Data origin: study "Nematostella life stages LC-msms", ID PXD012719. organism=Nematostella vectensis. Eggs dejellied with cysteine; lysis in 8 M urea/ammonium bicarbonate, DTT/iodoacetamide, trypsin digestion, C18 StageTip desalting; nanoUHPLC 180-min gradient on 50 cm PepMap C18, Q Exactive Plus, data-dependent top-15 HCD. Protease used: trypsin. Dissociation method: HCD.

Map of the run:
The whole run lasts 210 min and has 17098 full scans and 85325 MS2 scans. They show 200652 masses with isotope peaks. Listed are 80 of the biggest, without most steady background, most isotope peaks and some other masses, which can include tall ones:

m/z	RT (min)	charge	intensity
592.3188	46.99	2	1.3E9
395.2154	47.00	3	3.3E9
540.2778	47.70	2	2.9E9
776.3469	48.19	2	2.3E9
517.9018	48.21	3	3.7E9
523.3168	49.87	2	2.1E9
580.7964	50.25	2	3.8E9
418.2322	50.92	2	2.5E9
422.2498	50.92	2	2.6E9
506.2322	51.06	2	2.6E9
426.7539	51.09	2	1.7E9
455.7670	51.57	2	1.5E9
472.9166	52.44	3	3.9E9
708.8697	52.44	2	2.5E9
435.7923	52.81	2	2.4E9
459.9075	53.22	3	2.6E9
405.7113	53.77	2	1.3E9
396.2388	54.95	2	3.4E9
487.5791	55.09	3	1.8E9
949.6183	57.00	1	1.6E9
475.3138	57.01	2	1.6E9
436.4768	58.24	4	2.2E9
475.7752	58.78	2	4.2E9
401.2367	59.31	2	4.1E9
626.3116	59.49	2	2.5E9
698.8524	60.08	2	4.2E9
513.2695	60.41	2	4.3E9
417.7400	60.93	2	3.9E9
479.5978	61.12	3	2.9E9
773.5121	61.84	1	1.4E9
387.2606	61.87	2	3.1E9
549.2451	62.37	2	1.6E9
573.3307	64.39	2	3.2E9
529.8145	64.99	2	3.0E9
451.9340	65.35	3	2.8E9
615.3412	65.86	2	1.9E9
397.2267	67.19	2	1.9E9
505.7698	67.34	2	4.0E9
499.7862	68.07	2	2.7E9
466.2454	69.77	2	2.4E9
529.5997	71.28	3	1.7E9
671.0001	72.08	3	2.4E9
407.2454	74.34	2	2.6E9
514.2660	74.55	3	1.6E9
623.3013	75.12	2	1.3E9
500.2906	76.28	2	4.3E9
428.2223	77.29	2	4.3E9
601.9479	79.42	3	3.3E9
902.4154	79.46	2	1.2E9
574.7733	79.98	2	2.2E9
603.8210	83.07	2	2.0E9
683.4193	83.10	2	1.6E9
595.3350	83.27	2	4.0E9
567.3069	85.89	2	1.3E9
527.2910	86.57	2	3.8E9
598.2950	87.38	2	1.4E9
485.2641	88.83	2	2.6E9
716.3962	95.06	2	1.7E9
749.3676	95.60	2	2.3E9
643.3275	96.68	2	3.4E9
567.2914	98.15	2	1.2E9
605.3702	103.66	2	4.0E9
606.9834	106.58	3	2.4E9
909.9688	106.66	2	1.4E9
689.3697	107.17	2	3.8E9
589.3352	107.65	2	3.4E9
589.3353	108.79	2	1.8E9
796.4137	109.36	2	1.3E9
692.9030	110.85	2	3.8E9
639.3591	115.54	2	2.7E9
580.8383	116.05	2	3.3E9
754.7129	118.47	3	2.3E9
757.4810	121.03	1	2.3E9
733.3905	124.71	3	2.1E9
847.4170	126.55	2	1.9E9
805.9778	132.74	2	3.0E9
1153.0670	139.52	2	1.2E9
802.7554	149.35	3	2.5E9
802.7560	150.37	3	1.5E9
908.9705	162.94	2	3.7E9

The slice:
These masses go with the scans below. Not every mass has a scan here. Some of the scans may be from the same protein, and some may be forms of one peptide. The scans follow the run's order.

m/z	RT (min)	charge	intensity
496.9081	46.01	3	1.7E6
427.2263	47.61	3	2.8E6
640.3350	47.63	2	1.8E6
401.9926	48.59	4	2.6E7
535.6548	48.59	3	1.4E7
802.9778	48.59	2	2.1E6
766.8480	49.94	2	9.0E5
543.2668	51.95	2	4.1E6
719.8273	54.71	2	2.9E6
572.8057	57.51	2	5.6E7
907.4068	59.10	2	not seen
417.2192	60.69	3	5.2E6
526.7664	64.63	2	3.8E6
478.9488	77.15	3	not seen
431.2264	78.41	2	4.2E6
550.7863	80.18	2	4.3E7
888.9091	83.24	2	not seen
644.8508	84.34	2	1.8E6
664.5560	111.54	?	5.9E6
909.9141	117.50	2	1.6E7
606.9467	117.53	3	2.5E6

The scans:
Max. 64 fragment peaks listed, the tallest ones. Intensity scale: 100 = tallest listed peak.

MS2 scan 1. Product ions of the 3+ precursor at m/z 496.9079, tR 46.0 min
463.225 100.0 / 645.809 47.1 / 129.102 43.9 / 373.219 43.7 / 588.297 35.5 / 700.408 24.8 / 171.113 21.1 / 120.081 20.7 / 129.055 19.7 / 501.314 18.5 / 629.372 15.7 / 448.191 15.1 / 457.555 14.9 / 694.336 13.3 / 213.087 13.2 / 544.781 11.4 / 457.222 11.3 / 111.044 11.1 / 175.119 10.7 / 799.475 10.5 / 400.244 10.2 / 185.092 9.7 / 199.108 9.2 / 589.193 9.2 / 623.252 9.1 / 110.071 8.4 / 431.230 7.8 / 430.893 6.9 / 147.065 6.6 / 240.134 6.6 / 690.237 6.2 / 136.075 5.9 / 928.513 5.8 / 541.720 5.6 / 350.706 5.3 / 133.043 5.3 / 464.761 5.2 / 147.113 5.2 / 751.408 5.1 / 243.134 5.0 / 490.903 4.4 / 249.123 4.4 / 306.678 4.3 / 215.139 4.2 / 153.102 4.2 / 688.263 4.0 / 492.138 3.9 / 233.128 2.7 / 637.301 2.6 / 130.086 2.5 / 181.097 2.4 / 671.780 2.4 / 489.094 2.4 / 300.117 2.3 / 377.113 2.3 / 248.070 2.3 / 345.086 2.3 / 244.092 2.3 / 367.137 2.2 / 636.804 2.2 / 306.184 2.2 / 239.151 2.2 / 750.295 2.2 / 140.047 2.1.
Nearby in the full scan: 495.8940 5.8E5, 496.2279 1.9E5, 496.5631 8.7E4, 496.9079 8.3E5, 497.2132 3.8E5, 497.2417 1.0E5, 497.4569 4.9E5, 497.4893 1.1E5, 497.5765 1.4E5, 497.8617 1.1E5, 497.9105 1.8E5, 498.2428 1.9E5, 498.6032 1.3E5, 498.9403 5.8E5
Match: TPDSC[Carbamidomethyl]EVAQKPTR 0.99
From: MRH domain-containing protein (NEMVEDRAFT_v1g238581, A7RIP3)
Assignments:
m/z 175.119: y(1)
m/z 373.219: y(3)
m/z 501.314: y(4)
m/z 629.372: y(5)
m/z 700.408: y(6)
m/z 350.706: y(6)(2+)
m/z 799.475: y(7)
m/z 400.244: y(7)(2+)
m/z 928.513: y(8)
m/z 464.761: y(8)(2+)
m/z 544.781: y(9)(2+)
m/z 588.297: y(10)(2+)
m/z 645.809: y(11)(2+)
m/z 694.336: y(12)(2+)
m/z 463.225: y(12)(3+)
m/z 199.108: b(2)
m/z 690.237: b(6)
m/z 306.184: y(5)-H2O(2+)
m/z 306.678: y(5)-NH3(2+)
m/z 636.804: y(11)-H2O(2+)
m/z 637.301: y(11)-NH3(2+)
m/z 181.097: b(2)-H2O
m/z 171.113: a(2)
m/z 490.903: precursor-H2O(3+)
m/z 185.092: PD-CO internal
m/z 213.087: PD internal
m/z 248.070: SC[Carbamidomethyl] internal
m/z 300.117: PDS internal
m/z 377.113: SC[Carbamidomethyl]E internal
m/z 492.138: DSC[Carbamidomethyl]E internal
m/z 589.193: PDSC[Carbamidomethyl]E internal
m/z 688.263: PDSC[Carbamidomethyl]EV internal
m/z 133.043: immonium C(cam)

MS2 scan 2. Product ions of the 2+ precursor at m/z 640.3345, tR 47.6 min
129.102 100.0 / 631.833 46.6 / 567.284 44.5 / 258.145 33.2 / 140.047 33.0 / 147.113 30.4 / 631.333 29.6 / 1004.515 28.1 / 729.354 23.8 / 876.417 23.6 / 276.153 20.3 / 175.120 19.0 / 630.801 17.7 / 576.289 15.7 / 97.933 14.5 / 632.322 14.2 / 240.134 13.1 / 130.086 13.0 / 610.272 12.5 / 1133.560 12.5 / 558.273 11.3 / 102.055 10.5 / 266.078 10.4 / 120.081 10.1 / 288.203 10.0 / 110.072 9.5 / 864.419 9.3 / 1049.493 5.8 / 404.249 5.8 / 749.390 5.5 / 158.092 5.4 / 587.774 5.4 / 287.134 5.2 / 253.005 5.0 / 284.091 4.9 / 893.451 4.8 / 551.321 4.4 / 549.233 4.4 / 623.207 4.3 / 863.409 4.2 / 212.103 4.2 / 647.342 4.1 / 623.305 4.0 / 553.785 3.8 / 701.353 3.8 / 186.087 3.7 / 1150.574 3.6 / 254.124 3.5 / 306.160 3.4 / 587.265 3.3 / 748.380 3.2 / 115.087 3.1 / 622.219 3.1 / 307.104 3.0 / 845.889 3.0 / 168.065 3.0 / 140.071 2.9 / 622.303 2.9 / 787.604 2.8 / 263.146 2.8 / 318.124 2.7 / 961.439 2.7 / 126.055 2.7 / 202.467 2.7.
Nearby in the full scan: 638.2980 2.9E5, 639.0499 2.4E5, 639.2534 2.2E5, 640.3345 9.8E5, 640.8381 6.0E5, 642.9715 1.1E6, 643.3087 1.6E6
Match: NRLSEEFKEK 0.90
From: Uncharacterized protein (NEMVEDRAFT_v1g245153, A7SGM0)
Assignments:
m/z 147.113: y(1)
m/z 276.153: y(2)
m/z 404.249: y(3)
m/z 551.321: y(4)
m/z 729.354: b(6)
m/z 876.417: b(7)
m/z 1004.515: b(8)
m/z 1133.560: b(9)
m/z 567.284: b(9)(2+)
m/z 129.102: y(1)-H2O
m/z 130.086: y(1)-NH3
m/z 258.145: y(2)-H2O
m/z 254.124: b(2)-NH3
m/z 558.273: b(9)-H2O(2+)
m/z 701.353: a(6)
m/z 631.333: precursor-H2O(2+)
m/z 631.833: precursor-NH3(2+)
m/z 102.055: immonium E
m/z 120.081: immonium F

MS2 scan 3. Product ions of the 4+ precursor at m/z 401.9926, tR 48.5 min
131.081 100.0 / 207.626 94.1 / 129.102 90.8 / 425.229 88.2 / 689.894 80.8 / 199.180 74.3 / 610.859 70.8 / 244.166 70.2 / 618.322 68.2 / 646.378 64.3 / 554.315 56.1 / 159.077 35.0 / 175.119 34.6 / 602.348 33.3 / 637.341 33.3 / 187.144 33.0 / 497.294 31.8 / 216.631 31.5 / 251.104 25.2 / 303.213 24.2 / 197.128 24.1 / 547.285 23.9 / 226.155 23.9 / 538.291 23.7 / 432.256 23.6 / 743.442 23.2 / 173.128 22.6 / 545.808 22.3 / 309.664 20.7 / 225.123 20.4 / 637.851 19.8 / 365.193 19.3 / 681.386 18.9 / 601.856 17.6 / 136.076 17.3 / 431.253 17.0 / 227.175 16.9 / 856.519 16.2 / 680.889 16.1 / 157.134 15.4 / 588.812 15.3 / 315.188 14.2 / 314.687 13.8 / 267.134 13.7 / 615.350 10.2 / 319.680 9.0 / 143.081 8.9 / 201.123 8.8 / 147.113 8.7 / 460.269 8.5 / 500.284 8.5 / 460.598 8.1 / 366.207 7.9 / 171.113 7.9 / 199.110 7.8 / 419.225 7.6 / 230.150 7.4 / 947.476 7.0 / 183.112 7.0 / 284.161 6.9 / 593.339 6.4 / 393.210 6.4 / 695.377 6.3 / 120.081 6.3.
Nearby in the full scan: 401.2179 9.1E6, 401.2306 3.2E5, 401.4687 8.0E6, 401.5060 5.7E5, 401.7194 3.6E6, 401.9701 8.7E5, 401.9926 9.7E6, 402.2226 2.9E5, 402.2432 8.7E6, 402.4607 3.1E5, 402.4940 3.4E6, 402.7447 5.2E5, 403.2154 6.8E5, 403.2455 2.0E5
Match: ILSAINHLKENKPK 0.99
From: Uncharacterized protein (NEMVEDRAFT_v1g245153, A7SGM0)
Assignments:
m/z 147.113: y(1)
m/z 244.166: y(2)
m/z 615.350: y(5)
m/z 743.442: y(6)
m/z 856.519: y(7)
m/z 497.294: y(8)(2+)
m/z 554.315: y(9)(2+)
m/z 610.859: y(10)(2+)
m/z 646.378: y(11)(2+)
m/z 431.253: y(11)(3+)
m/z 689.894: y(12)(2+)
m/z 460.269: y(12)(3+)
m/z 227.175: b(2)
m/z 129.102: y(1)-H2O
m/z 226.155: y(2)-H2O
m/z 545.808: y(9)-NH3(2+)
m/z 601.856: y(10)-H2O(2+)
m/z 602.348: y(10)-NH3(2+)
m/z 680.889: y(12)-H2O(2+)
m/z 366.207: b(7)-H2O(2+)
m/z 199.180: a(2)
m/z 365.193: INH internal
m/z 500.284: KENK internal
m/z 681.386: y(12)-H2O(2+) 13C
Likely interfering peptide: NTLPTKDTIADEKR (4+, m/z 401.22): y(1) 175.119, y(2) 303.213, y(3) 432.256, y(4) 547.285, y(5) 618.322, y(8) 947.476

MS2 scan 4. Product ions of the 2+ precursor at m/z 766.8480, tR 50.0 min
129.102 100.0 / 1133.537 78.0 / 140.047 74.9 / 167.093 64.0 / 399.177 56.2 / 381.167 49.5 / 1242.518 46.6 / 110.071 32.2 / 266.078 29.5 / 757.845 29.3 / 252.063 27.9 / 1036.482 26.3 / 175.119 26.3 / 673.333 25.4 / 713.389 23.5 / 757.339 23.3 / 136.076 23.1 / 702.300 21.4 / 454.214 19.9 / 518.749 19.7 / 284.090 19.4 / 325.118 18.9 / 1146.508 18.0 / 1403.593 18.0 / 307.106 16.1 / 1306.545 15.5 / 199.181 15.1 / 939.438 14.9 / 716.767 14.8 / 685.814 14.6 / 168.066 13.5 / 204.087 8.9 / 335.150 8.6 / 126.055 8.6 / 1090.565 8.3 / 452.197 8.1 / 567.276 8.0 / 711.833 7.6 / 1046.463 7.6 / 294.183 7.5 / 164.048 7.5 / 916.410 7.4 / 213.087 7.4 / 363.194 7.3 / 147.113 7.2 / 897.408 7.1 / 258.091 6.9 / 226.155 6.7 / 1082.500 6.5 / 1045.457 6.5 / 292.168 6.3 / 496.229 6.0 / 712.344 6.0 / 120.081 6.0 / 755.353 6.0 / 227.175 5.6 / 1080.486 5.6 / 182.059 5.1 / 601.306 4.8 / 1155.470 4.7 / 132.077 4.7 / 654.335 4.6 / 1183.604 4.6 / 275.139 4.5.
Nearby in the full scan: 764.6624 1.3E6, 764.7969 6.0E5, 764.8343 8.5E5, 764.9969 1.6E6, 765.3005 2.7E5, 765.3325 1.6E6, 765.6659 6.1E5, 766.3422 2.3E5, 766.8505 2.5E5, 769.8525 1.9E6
Match: KPC[Carbamidomethyl]TEQDFYSTR at M+1 0.99
From: MRH domain-containing protein (NEMVEDRAFT_v1g238581, A7RIP3)
Assignments:
m/z 175.119: y(1)
m/z 363.194: y(3)
m/z 673.333: y(5)
m/z 916.410: y(7)
m/z 1045.457: y(8)
m/z 1146.508: y(9)
m/z 1306.545: y(10)
m/z 1403.593: y(11)
m/z 702.300: y(11)(2+)
m/z 226.155: b(2)
m/z 757.339: precursor-H2O(2+)
m/z 757.845: precursor-NH3(2+)
m/z 120.081: immonium F
m/z 136.076: immonium Y
m/z 1046.463: y(8) 13C

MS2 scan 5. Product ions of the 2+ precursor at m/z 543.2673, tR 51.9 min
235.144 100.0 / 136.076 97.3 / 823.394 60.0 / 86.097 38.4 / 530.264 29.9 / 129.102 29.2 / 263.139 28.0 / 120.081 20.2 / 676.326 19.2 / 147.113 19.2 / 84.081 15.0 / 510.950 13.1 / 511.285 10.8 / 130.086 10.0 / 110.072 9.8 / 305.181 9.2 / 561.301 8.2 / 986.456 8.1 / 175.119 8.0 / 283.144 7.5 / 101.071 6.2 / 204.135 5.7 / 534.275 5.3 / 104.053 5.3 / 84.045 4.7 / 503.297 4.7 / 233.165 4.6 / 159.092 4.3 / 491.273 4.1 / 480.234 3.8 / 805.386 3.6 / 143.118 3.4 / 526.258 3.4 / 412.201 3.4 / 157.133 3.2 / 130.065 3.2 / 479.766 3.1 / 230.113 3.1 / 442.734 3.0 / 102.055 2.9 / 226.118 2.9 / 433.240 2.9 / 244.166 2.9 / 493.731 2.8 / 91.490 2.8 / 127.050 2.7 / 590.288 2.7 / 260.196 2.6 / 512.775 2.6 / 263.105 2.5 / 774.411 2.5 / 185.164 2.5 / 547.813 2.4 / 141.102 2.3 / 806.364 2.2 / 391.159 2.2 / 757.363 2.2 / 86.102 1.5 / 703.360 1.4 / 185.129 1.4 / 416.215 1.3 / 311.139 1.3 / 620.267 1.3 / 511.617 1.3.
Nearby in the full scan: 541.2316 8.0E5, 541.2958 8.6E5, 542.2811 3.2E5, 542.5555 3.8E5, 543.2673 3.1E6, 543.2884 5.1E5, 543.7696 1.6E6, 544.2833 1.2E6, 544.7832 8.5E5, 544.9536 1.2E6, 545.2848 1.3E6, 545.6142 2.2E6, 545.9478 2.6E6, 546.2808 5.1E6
Match: VYFDQQTGK 0.99
From: Aldehyde oxidase/xanthine dehydrogenase second molybdopterin binding domain-containing protein (NEMVEDRAFT_v1g72086, A7SYC2)
Assignments:
m/z 147.113: y(1)
m/z 204.135: y(2)
m/z 305.181: y(3)
m/z 433.240: y(4)
m/z 561.301: y(5)
m/z 676.326: y(6)
m/z 823.394: y(7)
m/z 412.201: y(7)(2+)
m/z 986.456: y(8)
m/z 493.731: y(8)(2+)
m/z 263.139: b(2)
m/z 129.102: y(1)-H2O
m/z 130.086: y(1)-NH3
m/z 416.215: y(4)-NH3
m/z 805.386: y(7)-H2O
m/z 806.364: y(7)-NH3
m/z 235.144: a(2)
m/z 230.113: QT internal
m/z 263.105: FD internal
m/z 283.144: YF-CO internal
m/z 311.139: YF internal
m/z 391.159: FDQ internal
m/z 84.045: immonium Q-NH3
m/z 84.081: immonium K-NH3
m/z 101.071: immonium Q
m/z 120.081: immonium F
m/z 136.076: immonium Y

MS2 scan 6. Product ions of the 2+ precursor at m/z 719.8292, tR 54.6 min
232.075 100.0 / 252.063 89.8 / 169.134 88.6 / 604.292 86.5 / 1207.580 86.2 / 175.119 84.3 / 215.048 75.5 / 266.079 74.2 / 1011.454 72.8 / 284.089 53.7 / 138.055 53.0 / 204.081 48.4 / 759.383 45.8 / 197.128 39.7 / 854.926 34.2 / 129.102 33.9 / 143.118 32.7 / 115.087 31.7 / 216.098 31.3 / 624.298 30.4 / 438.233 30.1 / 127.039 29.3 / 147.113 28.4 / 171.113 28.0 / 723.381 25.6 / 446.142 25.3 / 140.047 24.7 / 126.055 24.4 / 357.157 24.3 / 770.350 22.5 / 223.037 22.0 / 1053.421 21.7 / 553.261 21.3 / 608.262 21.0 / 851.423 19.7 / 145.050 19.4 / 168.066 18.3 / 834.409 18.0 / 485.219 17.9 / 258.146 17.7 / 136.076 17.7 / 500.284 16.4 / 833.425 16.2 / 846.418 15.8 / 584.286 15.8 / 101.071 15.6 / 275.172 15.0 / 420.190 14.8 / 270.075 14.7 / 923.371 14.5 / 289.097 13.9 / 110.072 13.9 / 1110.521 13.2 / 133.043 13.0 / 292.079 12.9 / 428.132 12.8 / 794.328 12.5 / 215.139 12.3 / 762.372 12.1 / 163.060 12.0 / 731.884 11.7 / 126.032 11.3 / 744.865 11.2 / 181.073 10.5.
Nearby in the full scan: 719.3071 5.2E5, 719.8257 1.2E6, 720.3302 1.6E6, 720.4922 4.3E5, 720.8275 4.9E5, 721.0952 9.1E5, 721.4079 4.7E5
Match: AC[Carbamidomethyl]PVC[Carbamidomethyl]QVADYQK 0.99
From: MRH domain-containing protein (NEMVEDRAFT_v1g238581, A7RIP3)
Assignments:
m/z 147.113: y(1)
m/z 275.172: y(2)
m/z 438.233: y(3)
m/z 553.261: y(4)
m/z 624.298: y(5)
m/z 851.423: y(7)
m/z 1011.454: y(8)
m/z 1110.521: y(9)
m/z 1207.580: y(10)
m/z 604.292: y(10)(2+)
m/z 232.075: b(2)
m/z 129.102: y(1)-H2O
m/z 258.146: y(2)-NH3
m/z 833.425: y(7)-H2O
m/z 834.409: y(7)-NH3
m/z 204.081: a(2)
m/z 357.157: C[Carbamidomethyl]PV internal
m/z 485.219: PVC[Carbamidomethyl]Q internal
m/z 584.286: PVC[Carbamidomethyl]QV internal
m/z 101.071: immonium Q
m/z 133.043: immonium C(cam)
m/z 136.076: immonium Y

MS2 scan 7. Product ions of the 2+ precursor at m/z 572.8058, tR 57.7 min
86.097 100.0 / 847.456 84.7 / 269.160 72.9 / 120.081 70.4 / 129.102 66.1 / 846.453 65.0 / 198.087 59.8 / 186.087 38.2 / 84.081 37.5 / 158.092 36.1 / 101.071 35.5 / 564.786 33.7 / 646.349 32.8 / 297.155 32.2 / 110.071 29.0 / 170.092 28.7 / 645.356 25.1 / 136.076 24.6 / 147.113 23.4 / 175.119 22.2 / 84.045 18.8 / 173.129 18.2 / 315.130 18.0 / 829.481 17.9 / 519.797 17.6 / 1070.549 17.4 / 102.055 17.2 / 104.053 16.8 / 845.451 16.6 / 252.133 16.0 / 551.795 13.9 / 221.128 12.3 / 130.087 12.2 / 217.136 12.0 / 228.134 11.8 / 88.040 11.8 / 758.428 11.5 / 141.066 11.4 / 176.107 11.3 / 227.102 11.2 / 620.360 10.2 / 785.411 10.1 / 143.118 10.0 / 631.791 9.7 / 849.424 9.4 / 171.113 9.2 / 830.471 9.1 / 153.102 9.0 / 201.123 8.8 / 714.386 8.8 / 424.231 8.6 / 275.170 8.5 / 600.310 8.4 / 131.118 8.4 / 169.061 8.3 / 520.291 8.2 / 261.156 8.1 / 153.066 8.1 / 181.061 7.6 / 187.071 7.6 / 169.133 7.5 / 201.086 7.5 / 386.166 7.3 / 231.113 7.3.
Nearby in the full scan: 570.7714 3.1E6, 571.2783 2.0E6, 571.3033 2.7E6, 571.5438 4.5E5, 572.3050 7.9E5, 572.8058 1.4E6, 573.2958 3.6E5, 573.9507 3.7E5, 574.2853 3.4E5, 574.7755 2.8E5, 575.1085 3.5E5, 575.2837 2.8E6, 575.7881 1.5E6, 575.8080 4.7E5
Match: NAEALGEALQK at M+1 0.90
From: HEBP2 protein (NEMVEDRAFT_v1g125664, A7SP48)
Assignments:
m/z 147.113: y(1)
m/z 275.170: y(2)
m/z 645.356: y(6)
m/z 829.481: y(8)
m/z 186.087: b(2)
m/z 315.130: b(3)
m/z 386.166: b(4)
m/z 129.102: y(1)-H2O
m/z 130.087: y(1)-NH3
m/z 169.061: b(2)-NH3
m/z 158.092: a(2)
m/z 84.045: immonium E-H2O
m/z 84.081: immonium K-NH3
m/z 86.097: immonium L/I
m/z 101.071: immonium Q
m/z 102.055: immonium E

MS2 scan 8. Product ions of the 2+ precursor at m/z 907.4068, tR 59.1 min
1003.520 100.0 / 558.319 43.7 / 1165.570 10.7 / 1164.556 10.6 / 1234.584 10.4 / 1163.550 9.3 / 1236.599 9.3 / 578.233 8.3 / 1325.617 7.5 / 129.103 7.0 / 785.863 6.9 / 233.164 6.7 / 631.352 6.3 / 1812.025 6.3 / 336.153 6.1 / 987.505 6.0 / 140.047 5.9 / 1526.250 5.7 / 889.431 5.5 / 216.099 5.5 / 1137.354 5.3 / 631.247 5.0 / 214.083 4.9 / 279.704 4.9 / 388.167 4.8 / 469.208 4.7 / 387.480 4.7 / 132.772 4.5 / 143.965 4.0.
Match: SSSGC[Carbamidomethyl]VAC[Carbamidomethyl]PPGNYINTK at M+2 0.60
From: MRH domain-containing protein (NEMVEDRAFT_v1g238581, A7RIP3), if the peptide is right
Assignments:
m/z 1003.520: y(9)
m/z 1163.550: y(10)
m/z 1234.584: y(11)
m/z 578.233: b(6)
m/z 129.103: y(1)-H2O
m/z 889.431: y(8)-NH3
m/z 631.247: b(7)-H2O
m/z 216.099: NT internal
m/z 388.167: GC[Carbamidomethyl]VA internal
m/z 1164.556: y(10) 13C

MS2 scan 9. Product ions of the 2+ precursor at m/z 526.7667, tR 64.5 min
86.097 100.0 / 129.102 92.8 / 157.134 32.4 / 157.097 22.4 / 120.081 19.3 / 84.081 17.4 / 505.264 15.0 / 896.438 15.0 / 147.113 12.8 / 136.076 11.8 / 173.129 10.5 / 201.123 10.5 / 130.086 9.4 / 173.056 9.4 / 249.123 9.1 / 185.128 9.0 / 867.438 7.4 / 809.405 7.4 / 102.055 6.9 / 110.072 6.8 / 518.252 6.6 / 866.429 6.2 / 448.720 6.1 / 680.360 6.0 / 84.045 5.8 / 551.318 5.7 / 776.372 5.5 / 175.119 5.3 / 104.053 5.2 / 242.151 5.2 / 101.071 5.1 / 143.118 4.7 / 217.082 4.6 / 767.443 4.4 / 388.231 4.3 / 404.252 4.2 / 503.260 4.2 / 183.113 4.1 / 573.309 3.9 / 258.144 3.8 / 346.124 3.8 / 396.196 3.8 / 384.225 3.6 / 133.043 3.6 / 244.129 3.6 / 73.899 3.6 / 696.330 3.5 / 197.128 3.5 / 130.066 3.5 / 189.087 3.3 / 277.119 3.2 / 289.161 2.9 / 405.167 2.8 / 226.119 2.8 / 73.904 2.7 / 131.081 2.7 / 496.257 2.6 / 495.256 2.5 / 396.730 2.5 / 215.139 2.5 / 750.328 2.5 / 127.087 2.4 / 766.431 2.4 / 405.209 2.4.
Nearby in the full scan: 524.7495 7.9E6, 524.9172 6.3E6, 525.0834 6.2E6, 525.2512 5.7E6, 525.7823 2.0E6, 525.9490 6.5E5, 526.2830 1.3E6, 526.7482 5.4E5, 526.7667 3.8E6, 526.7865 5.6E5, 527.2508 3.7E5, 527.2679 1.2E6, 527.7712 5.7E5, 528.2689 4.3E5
Compared with scan 2, this peptide measures about 227.14 Da lighter. The peaks in common include scan 2's y(1), y(3) and y(4).
Match: [Carbamyl]-LSEEFKEK 0.85
From: Uncharacterized protein (NEMVEDRAFT_v1g245153, A7SGM0)
Assignments:
m/z 147.113: y(1)
m/z 404.252: y(3)
m/z 551.318: y(4)
m/z 680.360: y(5)
m/z 809.405: y(6)
m/z 405.209: y(6)(2+)
m/z 896.438: y(7)
m/z 448.720: y(7)(2+)
m/z 157.097: b(1)
m/z 244.129: b(2)
m/z 130.086: y(1)-NH3
m/z 258.144: y(2)-H2O
m/z 396.196: y(6)-H2O(2+)
m/z 226.119: b(2)-H2O
m/z 129.102: a(1)
m/z 518.252: precursor-NH3(2+)
m/z 189.087: SE-CO internal
m/z 217.082: SE internal
m/z 249.123: EF-CO internal
m/z 277.119: EF internal
m/z 346.124: SEE internal
m/z 84.045: immonium E-H2O
m/z 84.081: immonium K-NH3
m/z 86.097: immonium L/I
m/z 102.055: immonium E
m/z 120.081: immonium F

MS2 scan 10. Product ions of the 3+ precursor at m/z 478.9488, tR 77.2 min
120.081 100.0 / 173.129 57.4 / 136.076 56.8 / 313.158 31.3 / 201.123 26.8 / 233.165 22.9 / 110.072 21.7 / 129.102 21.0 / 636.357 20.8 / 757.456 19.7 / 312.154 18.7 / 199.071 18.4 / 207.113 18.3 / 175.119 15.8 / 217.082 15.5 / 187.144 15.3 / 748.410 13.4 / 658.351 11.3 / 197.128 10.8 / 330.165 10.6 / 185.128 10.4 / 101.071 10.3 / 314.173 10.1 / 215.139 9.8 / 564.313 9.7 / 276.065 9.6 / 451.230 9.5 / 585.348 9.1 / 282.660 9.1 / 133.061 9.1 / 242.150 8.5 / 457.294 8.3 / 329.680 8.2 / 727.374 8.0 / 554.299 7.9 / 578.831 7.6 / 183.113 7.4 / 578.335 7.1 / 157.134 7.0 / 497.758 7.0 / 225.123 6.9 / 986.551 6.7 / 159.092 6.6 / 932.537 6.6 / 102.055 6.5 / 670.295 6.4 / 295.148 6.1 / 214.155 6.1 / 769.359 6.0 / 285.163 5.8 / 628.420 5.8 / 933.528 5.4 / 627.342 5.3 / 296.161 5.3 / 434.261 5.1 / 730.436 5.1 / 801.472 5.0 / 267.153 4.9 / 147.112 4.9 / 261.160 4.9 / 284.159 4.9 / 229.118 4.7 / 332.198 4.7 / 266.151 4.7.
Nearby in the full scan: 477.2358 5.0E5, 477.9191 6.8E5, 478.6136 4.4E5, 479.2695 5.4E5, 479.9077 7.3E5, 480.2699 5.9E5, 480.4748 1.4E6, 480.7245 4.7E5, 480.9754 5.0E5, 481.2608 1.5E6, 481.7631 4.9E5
Match: FLQLALYQGRPK at M+1 0.80
From: peptidylprolyl isomerase (NEMVEDRAFT_v1g125775, A7SP68), if the peptide is right
Assignments:
m/z 147.112: y(1)
m/z 457.294: y(4)
m/z 585.348: y(5)
m/z 748.410: y(6)
m/z 932.537: y(8)
m/z 261.160: b(2)
m/z 129.102: y(1)-H2O
m/z 578.831: y(10)-NH3(2+)
m/z 233.165: a(2)
m/z 101.071: immonium Q
m/z 120.081: immonium F
m/z 136.076: immonium Y

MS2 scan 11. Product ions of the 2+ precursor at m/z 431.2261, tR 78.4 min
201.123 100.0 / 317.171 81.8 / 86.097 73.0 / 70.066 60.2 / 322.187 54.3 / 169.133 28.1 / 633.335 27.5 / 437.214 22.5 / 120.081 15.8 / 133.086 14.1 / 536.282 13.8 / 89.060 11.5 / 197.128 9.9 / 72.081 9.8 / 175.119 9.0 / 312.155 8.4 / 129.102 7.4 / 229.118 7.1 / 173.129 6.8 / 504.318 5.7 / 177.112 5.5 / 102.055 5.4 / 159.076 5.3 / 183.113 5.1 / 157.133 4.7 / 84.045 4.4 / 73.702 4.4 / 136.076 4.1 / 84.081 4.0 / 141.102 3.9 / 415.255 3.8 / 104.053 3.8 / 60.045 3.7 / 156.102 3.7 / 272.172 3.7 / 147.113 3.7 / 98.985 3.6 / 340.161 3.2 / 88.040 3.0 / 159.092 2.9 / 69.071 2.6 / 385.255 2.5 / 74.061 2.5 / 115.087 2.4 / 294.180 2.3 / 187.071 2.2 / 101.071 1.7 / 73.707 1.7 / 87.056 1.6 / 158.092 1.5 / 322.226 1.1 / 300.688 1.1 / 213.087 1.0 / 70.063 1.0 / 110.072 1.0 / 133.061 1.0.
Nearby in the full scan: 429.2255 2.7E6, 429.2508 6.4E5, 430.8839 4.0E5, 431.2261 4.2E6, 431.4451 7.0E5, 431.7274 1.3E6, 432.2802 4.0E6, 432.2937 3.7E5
Match: DIPVDFR 0.98
From: Aldehyde oxidase/xanthine dehydrogenase second molybdopterin binding domain-containing protein (NEMVEDRAFT_v1g72086, A7SYC2)
Assignments:
m/z 175.119: y(1)
m/z 322.187: y(2)
m/z 437.214: y(3)
m/z 536.282: y(4)
m/z 633.335: y(5)
m/z 317.171: y(5)(2+)
m/z 229.118: b(2)
m/z 158.092: y(1)-NH3
m/z 88.040: a(1)
m/z 201.123: a(2)
m/z 169.133: PV-CO internal
m/z 197.128: PV internal
m/z 312.155: PVD internal
m/z 70.066: immonium P
m/z 72.081: immonium V
m/z 86.097: immonium L/I
m/z 120.081: immonium F

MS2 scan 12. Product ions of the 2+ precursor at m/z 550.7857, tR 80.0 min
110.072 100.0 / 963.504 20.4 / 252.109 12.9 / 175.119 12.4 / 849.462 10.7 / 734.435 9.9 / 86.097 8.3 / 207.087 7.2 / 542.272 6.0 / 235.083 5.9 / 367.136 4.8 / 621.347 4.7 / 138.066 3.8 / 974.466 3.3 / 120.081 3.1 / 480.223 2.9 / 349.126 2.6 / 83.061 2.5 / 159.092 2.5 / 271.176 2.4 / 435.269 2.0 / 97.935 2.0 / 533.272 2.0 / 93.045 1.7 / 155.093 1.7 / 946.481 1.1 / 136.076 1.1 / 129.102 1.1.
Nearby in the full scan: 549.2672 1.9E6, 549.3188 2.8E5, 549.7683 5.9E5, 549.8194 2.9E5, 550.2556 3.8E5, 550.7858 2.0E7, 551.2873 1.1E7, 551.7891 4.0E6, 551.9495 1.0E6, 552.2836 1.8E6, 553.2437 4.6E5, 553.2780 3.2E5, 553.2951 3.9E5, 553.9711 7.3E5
Match: HNDIWFIR 0.99
From: HEBP2 protein (NEMVEDRAFT_v1g125664, A7SP48)
Assignments:
m/z 175.119: y(1)
m/z 435.269: y(3)
m/z 621.347: y(4)
m/z 734.435: y(5)
m/z 849.462: y(6)
m/z 963.504: y(7)
m/z 252.109: b(2)
m/z 367.136: b(3)
m/z 480.223: b(4)
m/z 271.176: y(2)-NH3
m/z 946.481: y(7)-NH3
m/z 235.083: b(2)-NH3
m/z 349.126: b(3)-H2O
m/z 542.272: precursor-NH3(2+)
m/z 86.097: immonium L/I
m/z 110.072: immonium H
m/z 120.081: immonium F
m/z 159.092: immonium W

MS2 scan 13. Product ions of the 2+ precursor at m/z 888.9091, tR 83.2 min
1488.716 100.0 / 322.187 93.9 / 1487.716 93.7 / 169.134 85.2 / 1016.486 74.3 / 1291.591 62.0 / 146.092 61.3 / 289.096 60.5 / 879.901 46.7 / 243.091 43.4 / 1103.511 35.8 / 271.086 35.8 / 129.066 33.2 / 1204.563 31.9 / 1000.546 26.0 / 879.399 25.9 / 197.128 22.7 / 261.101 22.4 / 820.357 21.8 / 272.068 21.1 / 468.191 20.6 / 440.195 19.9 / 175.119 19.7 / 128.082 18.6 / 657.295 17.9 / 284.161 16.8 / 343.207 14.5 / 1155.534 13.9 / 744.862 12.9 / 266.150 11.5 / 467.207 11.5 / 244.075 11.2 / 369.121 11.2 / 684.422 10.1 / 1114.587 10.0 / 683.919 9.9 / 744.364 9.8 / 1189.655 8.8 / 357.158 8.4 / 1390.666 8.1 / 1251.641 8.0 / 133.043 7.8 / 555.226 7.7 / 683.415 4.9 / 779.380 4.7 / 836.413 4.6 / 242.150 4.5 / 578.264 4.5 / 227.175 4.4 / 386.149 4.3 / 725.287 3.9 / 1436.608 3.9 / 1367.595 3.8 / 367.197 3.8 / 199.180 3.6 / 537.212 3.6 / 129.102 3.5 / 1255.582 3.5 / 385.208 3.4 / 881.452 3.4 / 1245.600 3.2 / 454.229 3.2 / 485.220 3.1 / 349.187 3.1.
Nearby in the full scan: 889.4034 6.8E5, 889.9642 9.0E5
Match: QC[Carbamidomethyl]PVSTSPVYGYDFR at M+1 0.99
From: MRH domain-containing protein (NEMVEDRAFT_v1g238581, A7RIP3)
Assignments:
m/z 175.119: y(1)
m/z 322.187: y(2)
m/z 657.295: y(5)
m/z 820.357: y(6)
m/z 1016.486: y(8)
m/z 1103.511: y(9)
m/z 1204.563: y(10)
m/z 1291.591: y(11)
m/z 1390.666: y(12)
m/z 1487.716: y(13)
m/z 744.364: y(13)(2+)
m/z 289.096: b(2)
m/z 386.149: b(3)
m/z 485.220: b(4)
m/z 271.086: b(2)-H2O
m/z 272.068: b(2)-NH3
m/z 369.121: b(3)-NH3
m/z 467.207: b(4)-H2O
m/z 468.191: b(4)-NH3
m/z 555.226: b(5)-NH3
m/z 1436.608: b(13)-H2O
m/z 261.101: a(2)
m/z 879.399: precursor-H2O(2+)
m/z 879.901: precursor-NH3(2+)
m/z 169.134: PV-CO internal
m/z 197.128: PV internal
m/z 266.150: PVS-H2O internal
m/z 284.161: PVS internal
m/z 357.158: C[Carbamidomethyl]PV internal
m/z 385.208: PVST internal
m/z 133.043: immonium C(cam)
m/z 744.862: y(13)(2+) 13C
m/z 1488.716: y(13) 13C

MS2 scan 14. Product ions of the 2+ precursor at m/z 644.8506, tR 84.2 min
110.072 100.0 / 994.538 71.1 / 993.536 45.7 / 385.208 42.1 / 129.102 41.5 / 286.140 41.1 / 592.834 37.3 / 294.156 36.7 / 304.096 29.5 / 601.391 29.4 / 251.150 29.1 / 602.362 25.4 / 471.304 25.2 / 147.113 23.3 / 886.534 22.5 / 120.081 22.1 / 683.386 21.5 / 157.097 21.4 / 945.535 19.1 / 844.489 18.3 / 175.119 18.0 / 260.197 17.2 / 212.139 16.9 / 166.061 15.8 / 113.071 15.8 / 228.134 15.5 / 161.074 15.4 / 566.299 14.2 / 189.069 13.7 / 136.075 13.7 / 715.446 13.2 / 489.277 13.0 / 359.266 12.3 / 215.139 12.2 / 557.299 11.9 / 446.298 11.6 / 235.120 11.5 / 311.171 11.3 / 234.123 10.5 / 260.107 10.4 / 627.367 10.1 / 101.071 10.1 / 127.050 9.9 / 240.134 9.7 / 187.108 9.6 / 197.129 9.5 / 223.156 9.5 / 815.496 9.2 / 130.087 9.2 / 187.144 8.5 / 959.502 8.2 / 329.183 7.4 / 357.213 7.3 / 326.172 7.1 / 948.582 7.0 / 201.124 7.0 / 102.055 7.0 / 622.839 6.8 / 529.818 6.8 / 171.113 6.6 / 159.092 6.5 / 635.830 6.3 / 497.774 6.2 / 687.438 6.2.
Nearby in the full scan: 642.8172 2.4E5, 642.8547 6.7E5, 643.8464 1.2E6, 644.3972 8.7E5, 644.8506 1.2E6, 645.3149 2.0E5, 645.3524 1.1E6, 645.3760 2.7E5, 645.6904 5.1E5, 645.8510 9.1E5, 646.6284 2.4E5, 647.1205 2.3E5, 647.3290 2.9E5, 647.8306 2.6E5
Match: GMDVAQQISLVK 0.90
From: peptidylprolyl isomerase (NEMVEDRAFT_v1g125775, A7SP68)
Assignments:
m/z 147.113: y(1)
m/z 359.266: y(3)
m/z 446.298: y(4)
m/z 687.438: y(6)
m/z 815.496: y(7)
m/z 886.534: y(8)
m/z 189.069: b(2)
m/z 304.096: b(3)
m/z 129.102: y(1)-H2O
m/z 130.087: y(1)-NH3
m/z 161.074: a(2)
m/z 101.071: immonium Q

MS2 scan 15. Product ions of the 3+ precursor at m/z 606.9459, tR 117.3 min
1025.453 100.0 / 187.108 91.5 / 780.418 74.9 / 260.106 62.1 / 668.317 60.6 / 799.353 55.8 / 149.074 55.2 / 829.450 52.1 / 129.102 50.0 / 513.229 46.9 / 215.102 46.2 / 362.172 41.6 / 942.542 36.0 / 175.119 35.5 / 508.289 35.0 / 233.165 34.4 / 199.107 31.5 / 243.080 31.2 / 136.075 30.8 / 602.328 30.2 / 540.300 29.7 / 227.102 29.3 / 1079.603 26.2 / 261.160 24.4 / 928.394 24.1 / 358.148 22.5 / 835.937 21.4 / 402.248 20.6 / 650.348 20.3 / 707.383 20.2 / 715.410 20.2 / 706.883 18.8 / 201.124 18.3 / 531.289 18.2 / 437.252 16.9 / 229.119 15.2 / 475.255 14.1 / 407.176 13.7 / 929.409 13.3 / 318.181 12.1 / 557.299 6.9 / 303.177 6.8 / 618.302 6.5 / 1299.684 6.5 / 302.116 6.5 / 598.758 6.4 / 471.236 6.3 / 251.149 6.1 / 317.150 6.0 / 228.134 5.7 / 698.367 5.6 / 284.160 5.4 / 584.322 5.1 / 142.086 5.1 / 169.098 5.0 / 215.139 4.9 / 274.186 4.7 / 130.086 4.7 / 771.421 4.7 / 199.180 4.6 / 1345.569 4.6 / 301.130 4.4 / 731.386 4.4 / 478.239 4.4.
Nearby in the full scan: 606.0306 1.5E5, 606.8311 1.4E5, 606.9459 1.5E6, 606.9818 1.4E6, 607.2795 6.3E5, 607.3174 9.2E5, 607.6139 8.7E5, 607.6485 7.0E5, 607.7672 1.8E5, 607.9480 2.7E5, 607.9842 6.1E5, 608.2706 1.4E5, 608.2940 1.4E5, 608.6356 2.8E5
Match: DVFISTMPEMC[Carbamidomethyl]AYVR 0.99
From: HEBP2 protein (NEMVEDRAFT_v1g125664, A7SP48)
Assignments:
m/z 175.119: y(1)
m/z 274.186: y(2)
m/z 437.252: y(3)
m/z 508.289: y(4)
m/z 668.317: y(5)
m/z 799.353: y(6)
m/z 928.394: y(7)
m/z 1025.453: y(8)
m/z 513.229: y(8)(2+)
m/z 215.102: b(2)
m/z 362.172: b(3)
m/z 475.255: b(4)
m/z 187.108: a(2)
m/z 136.075: immonium Y
Likely interfering peptide: MQFLGYHLNIAEVGAR (3+, m/z 606.98): b(2) 260.106, y(3) 303.177, y(4) 402.248, b(3) 407.176, y(5) 531.289, y(6) 602.328, y(7) 715.410, y(8) 829.450, y(9) 942.542, y(12) 1299.684

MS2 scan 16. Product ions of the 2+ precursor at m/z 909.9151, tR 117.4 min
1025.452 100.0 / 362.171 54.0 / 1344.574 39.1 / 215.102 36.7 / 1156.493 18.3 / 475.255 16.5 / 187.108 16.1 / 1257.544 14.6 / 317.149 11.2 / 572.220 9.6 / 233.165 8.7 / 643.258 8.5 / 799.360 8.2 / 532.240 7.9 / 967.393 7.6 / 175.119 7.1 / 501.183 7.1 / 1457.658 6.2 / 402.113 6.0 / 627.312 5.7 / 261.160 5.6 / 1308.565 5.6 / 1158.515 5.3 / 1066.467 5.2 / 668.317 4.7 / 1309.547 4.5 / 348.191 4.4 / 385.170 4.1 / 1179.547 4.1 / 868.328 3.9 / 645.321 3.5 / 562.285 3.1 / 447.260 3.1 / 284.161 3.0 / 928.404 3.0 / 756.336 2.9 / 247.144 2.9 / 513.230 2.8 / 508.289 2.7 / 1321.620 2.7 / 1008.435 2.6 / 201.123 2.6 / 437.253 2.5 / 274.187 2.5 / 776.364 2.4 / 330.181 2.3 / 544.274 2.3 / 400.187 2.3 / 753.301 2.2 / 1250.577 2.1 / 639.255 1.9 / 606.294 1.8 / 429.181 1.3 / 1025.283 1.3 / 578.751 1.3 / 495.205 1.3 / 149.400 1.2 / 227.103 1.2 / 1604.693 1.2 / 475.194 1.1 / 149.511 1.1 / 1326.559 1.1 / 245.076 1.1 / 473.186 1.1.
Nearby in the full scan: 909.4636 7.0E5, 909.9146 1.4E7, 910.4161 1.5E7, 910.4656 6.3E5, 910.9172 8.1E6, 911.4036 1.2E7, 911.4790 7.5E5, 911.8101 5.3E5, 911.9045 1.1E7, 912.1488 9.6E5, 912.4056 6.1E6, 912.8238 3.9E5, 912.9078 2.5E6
The same neutral mass as scan 15, at another charge and at about the same time. Recurring here: that scan's y(2), y(3), y(4), y(5), y(6), y(7), y(8) and y(8)(2+).
Match: DVFISTMPEMC[Carbamidomethyl]AYVR 0.99
From: HEBP2 protein (NEMVEDRAFT_v1g125664, A7SP48)
Assignments:
m/z 175.119: y(1)
m/z 274.187: y(2)
m/z 437.253: y(3)
m/z 508.289: y(4)
m/z 668.317: y(5)
m/z 799.360: y(6)
m/z 928.404: y(7)
m/z 1025.452: y(8)
m/z 513.230: y(8)(2+)
m/z 1156.493: y(9)
m/z 578.751: y(9)(2+)
m/z 1257.544: y(10)
m/z 1344.574: y(11)
m/z 1457.658: y(12)
m/z 215.102: b(2)
m/z 362.171: b(3)
m/z 475.255: b(4)
m/z 562.285: b(5)
m/z 1008.435: y(8)-NH3
m/z 1326.559: y(11)-H2O
m/z 544.274: b(5)-H2O
m/z 645.321: b(6)-H2O
m/z 776.364: b(7)-H2O
m/z 187.108: a(2)
m/z 447.260: a(4)
m/z 201.123: IS internal
m/z 227.103: PE internal
m/z 233.165: FI-CO internal
m/z 247.144: VF internal
m/z 261.160: FI internal
m/z 330.181: FIS-H2O internal
m/z 348.191: FIS internal

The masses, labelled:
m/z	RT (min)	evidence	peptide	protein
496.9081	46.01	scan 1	TPDSC[Carbamidomethyl]EVAQKPTR	MRH domain-containing protein (A7RIP3)
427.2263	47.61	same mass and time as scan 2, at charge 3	NRLSEEFKEK	Uncharacterized protein (A7SGM0)
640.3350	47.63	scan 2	NRLSEEFKEK	Uncharacterized protein (A7SGM0)
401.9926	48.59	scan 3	ILSAINHLKENKPK	Uncharacterized protein (A7SGM0)
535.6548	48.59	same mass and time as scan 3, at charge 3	ILSAINHLKENKPK	Uncharacterized protein (A7SGM0)
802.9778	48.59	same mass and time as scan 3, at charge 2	ILSAINHLKENKPK	Uncharacterized protein (A7SGM0)
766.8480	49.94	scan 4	KPC[Carbamidomethyl]TEQDFYSTR at M+1	MRH domain-containing protein (A7RIP3)
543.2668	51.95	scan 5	VYFDQQTGK	Aldehyde oxidase/xanthine dehydrogenase second molybdopterin binding domain-containing protein (A7SYC2)
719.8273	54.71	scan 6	AC[Carbamidomethyl]PVC[Carbamidomethyl]QVADYQK	MRH domain-containing protein (A7RIP3)
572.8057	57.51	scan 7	NAEALGEALQK at M+1	HEBP2 protein (A7SP48)
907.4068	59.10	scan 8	SSSGC[Carbamidomethyl]VAC[Carbamidomethyl]PPGNYINTK at M+2 (uncertain)	MRH domain-containing protein (A7RIP3), if the peptide is right
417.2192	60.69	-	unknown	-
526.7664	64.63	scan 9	[Carbamyl]-LSEEFKEK	Uncharacterized protein (A7SGM0)
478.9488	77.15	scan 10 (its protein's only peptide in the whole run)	FLQLALYQGRPK at M+1 (uncertain)	peptidylprolyl isomerase (A7SP68), if the peptide is right (rests on one peptide)
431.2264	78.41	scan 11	DIPVDFR	Aldehyde oxidase/xanthine dehydrogenase second molybdopterin binding domain-containing protein (A7SYC2)
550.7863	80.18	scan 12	HNDIWFIR	HEBP2 protein (A7SP48)
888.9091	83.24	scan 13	QC[Carbamidomethyl]PVSTSPVYGYDFR at M+1	MRH domain-containing protein (A7RIP3)
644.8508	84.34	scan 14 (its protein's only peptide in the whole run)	GMDVAQQISLVK	peptidylprolyl isomerase (A7SP68) (rests on one peptide)
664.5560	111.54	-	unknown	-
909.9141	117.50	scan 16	DVFISTMPEMC[Carbamidomethyl]AYVR	HEBP2 protein (A7SP48)
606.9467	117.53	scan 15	DVFISTMPEMC[Carbamidomethyl]AYVR	HEBP2 protein (A7SP48)

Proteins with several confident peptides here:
- Scans 1, 4, 6 and 13: 4 peptides of MRH domain-containing protein (NEMVEDRAFT_v1g238581, A7RIP3). These scans cover residues 55-67, 298-309, 380-394 and 812-823 of its 995 residues. Scan 8 may belong here too.
- Scans 2, 3 and 9: 3 peptides of Uncharacterized protein (NEMVEDRAFT_v1g245153, A7SGM0). These scans cover residues 88-97 and 136-149 of its 363 residues.
- Scans 5 and 11: 2 peptides of Aldehyde oxidase/xanthine dehydrogenase second molybdopterin binding domain-containing protein (NEMVEDRAFT_v1g72086, A7SYC2). These scans cover residues 107-115 and 131-137 of its 182 residues.
- Scans 7, 12, 15 and 16: 3 peptides of HEBP2 protein (NEMVEDRAFT_v1g125664, A7SP48). These scans cover residues 68-82, 97-107 and 134-141 of its 145 residues.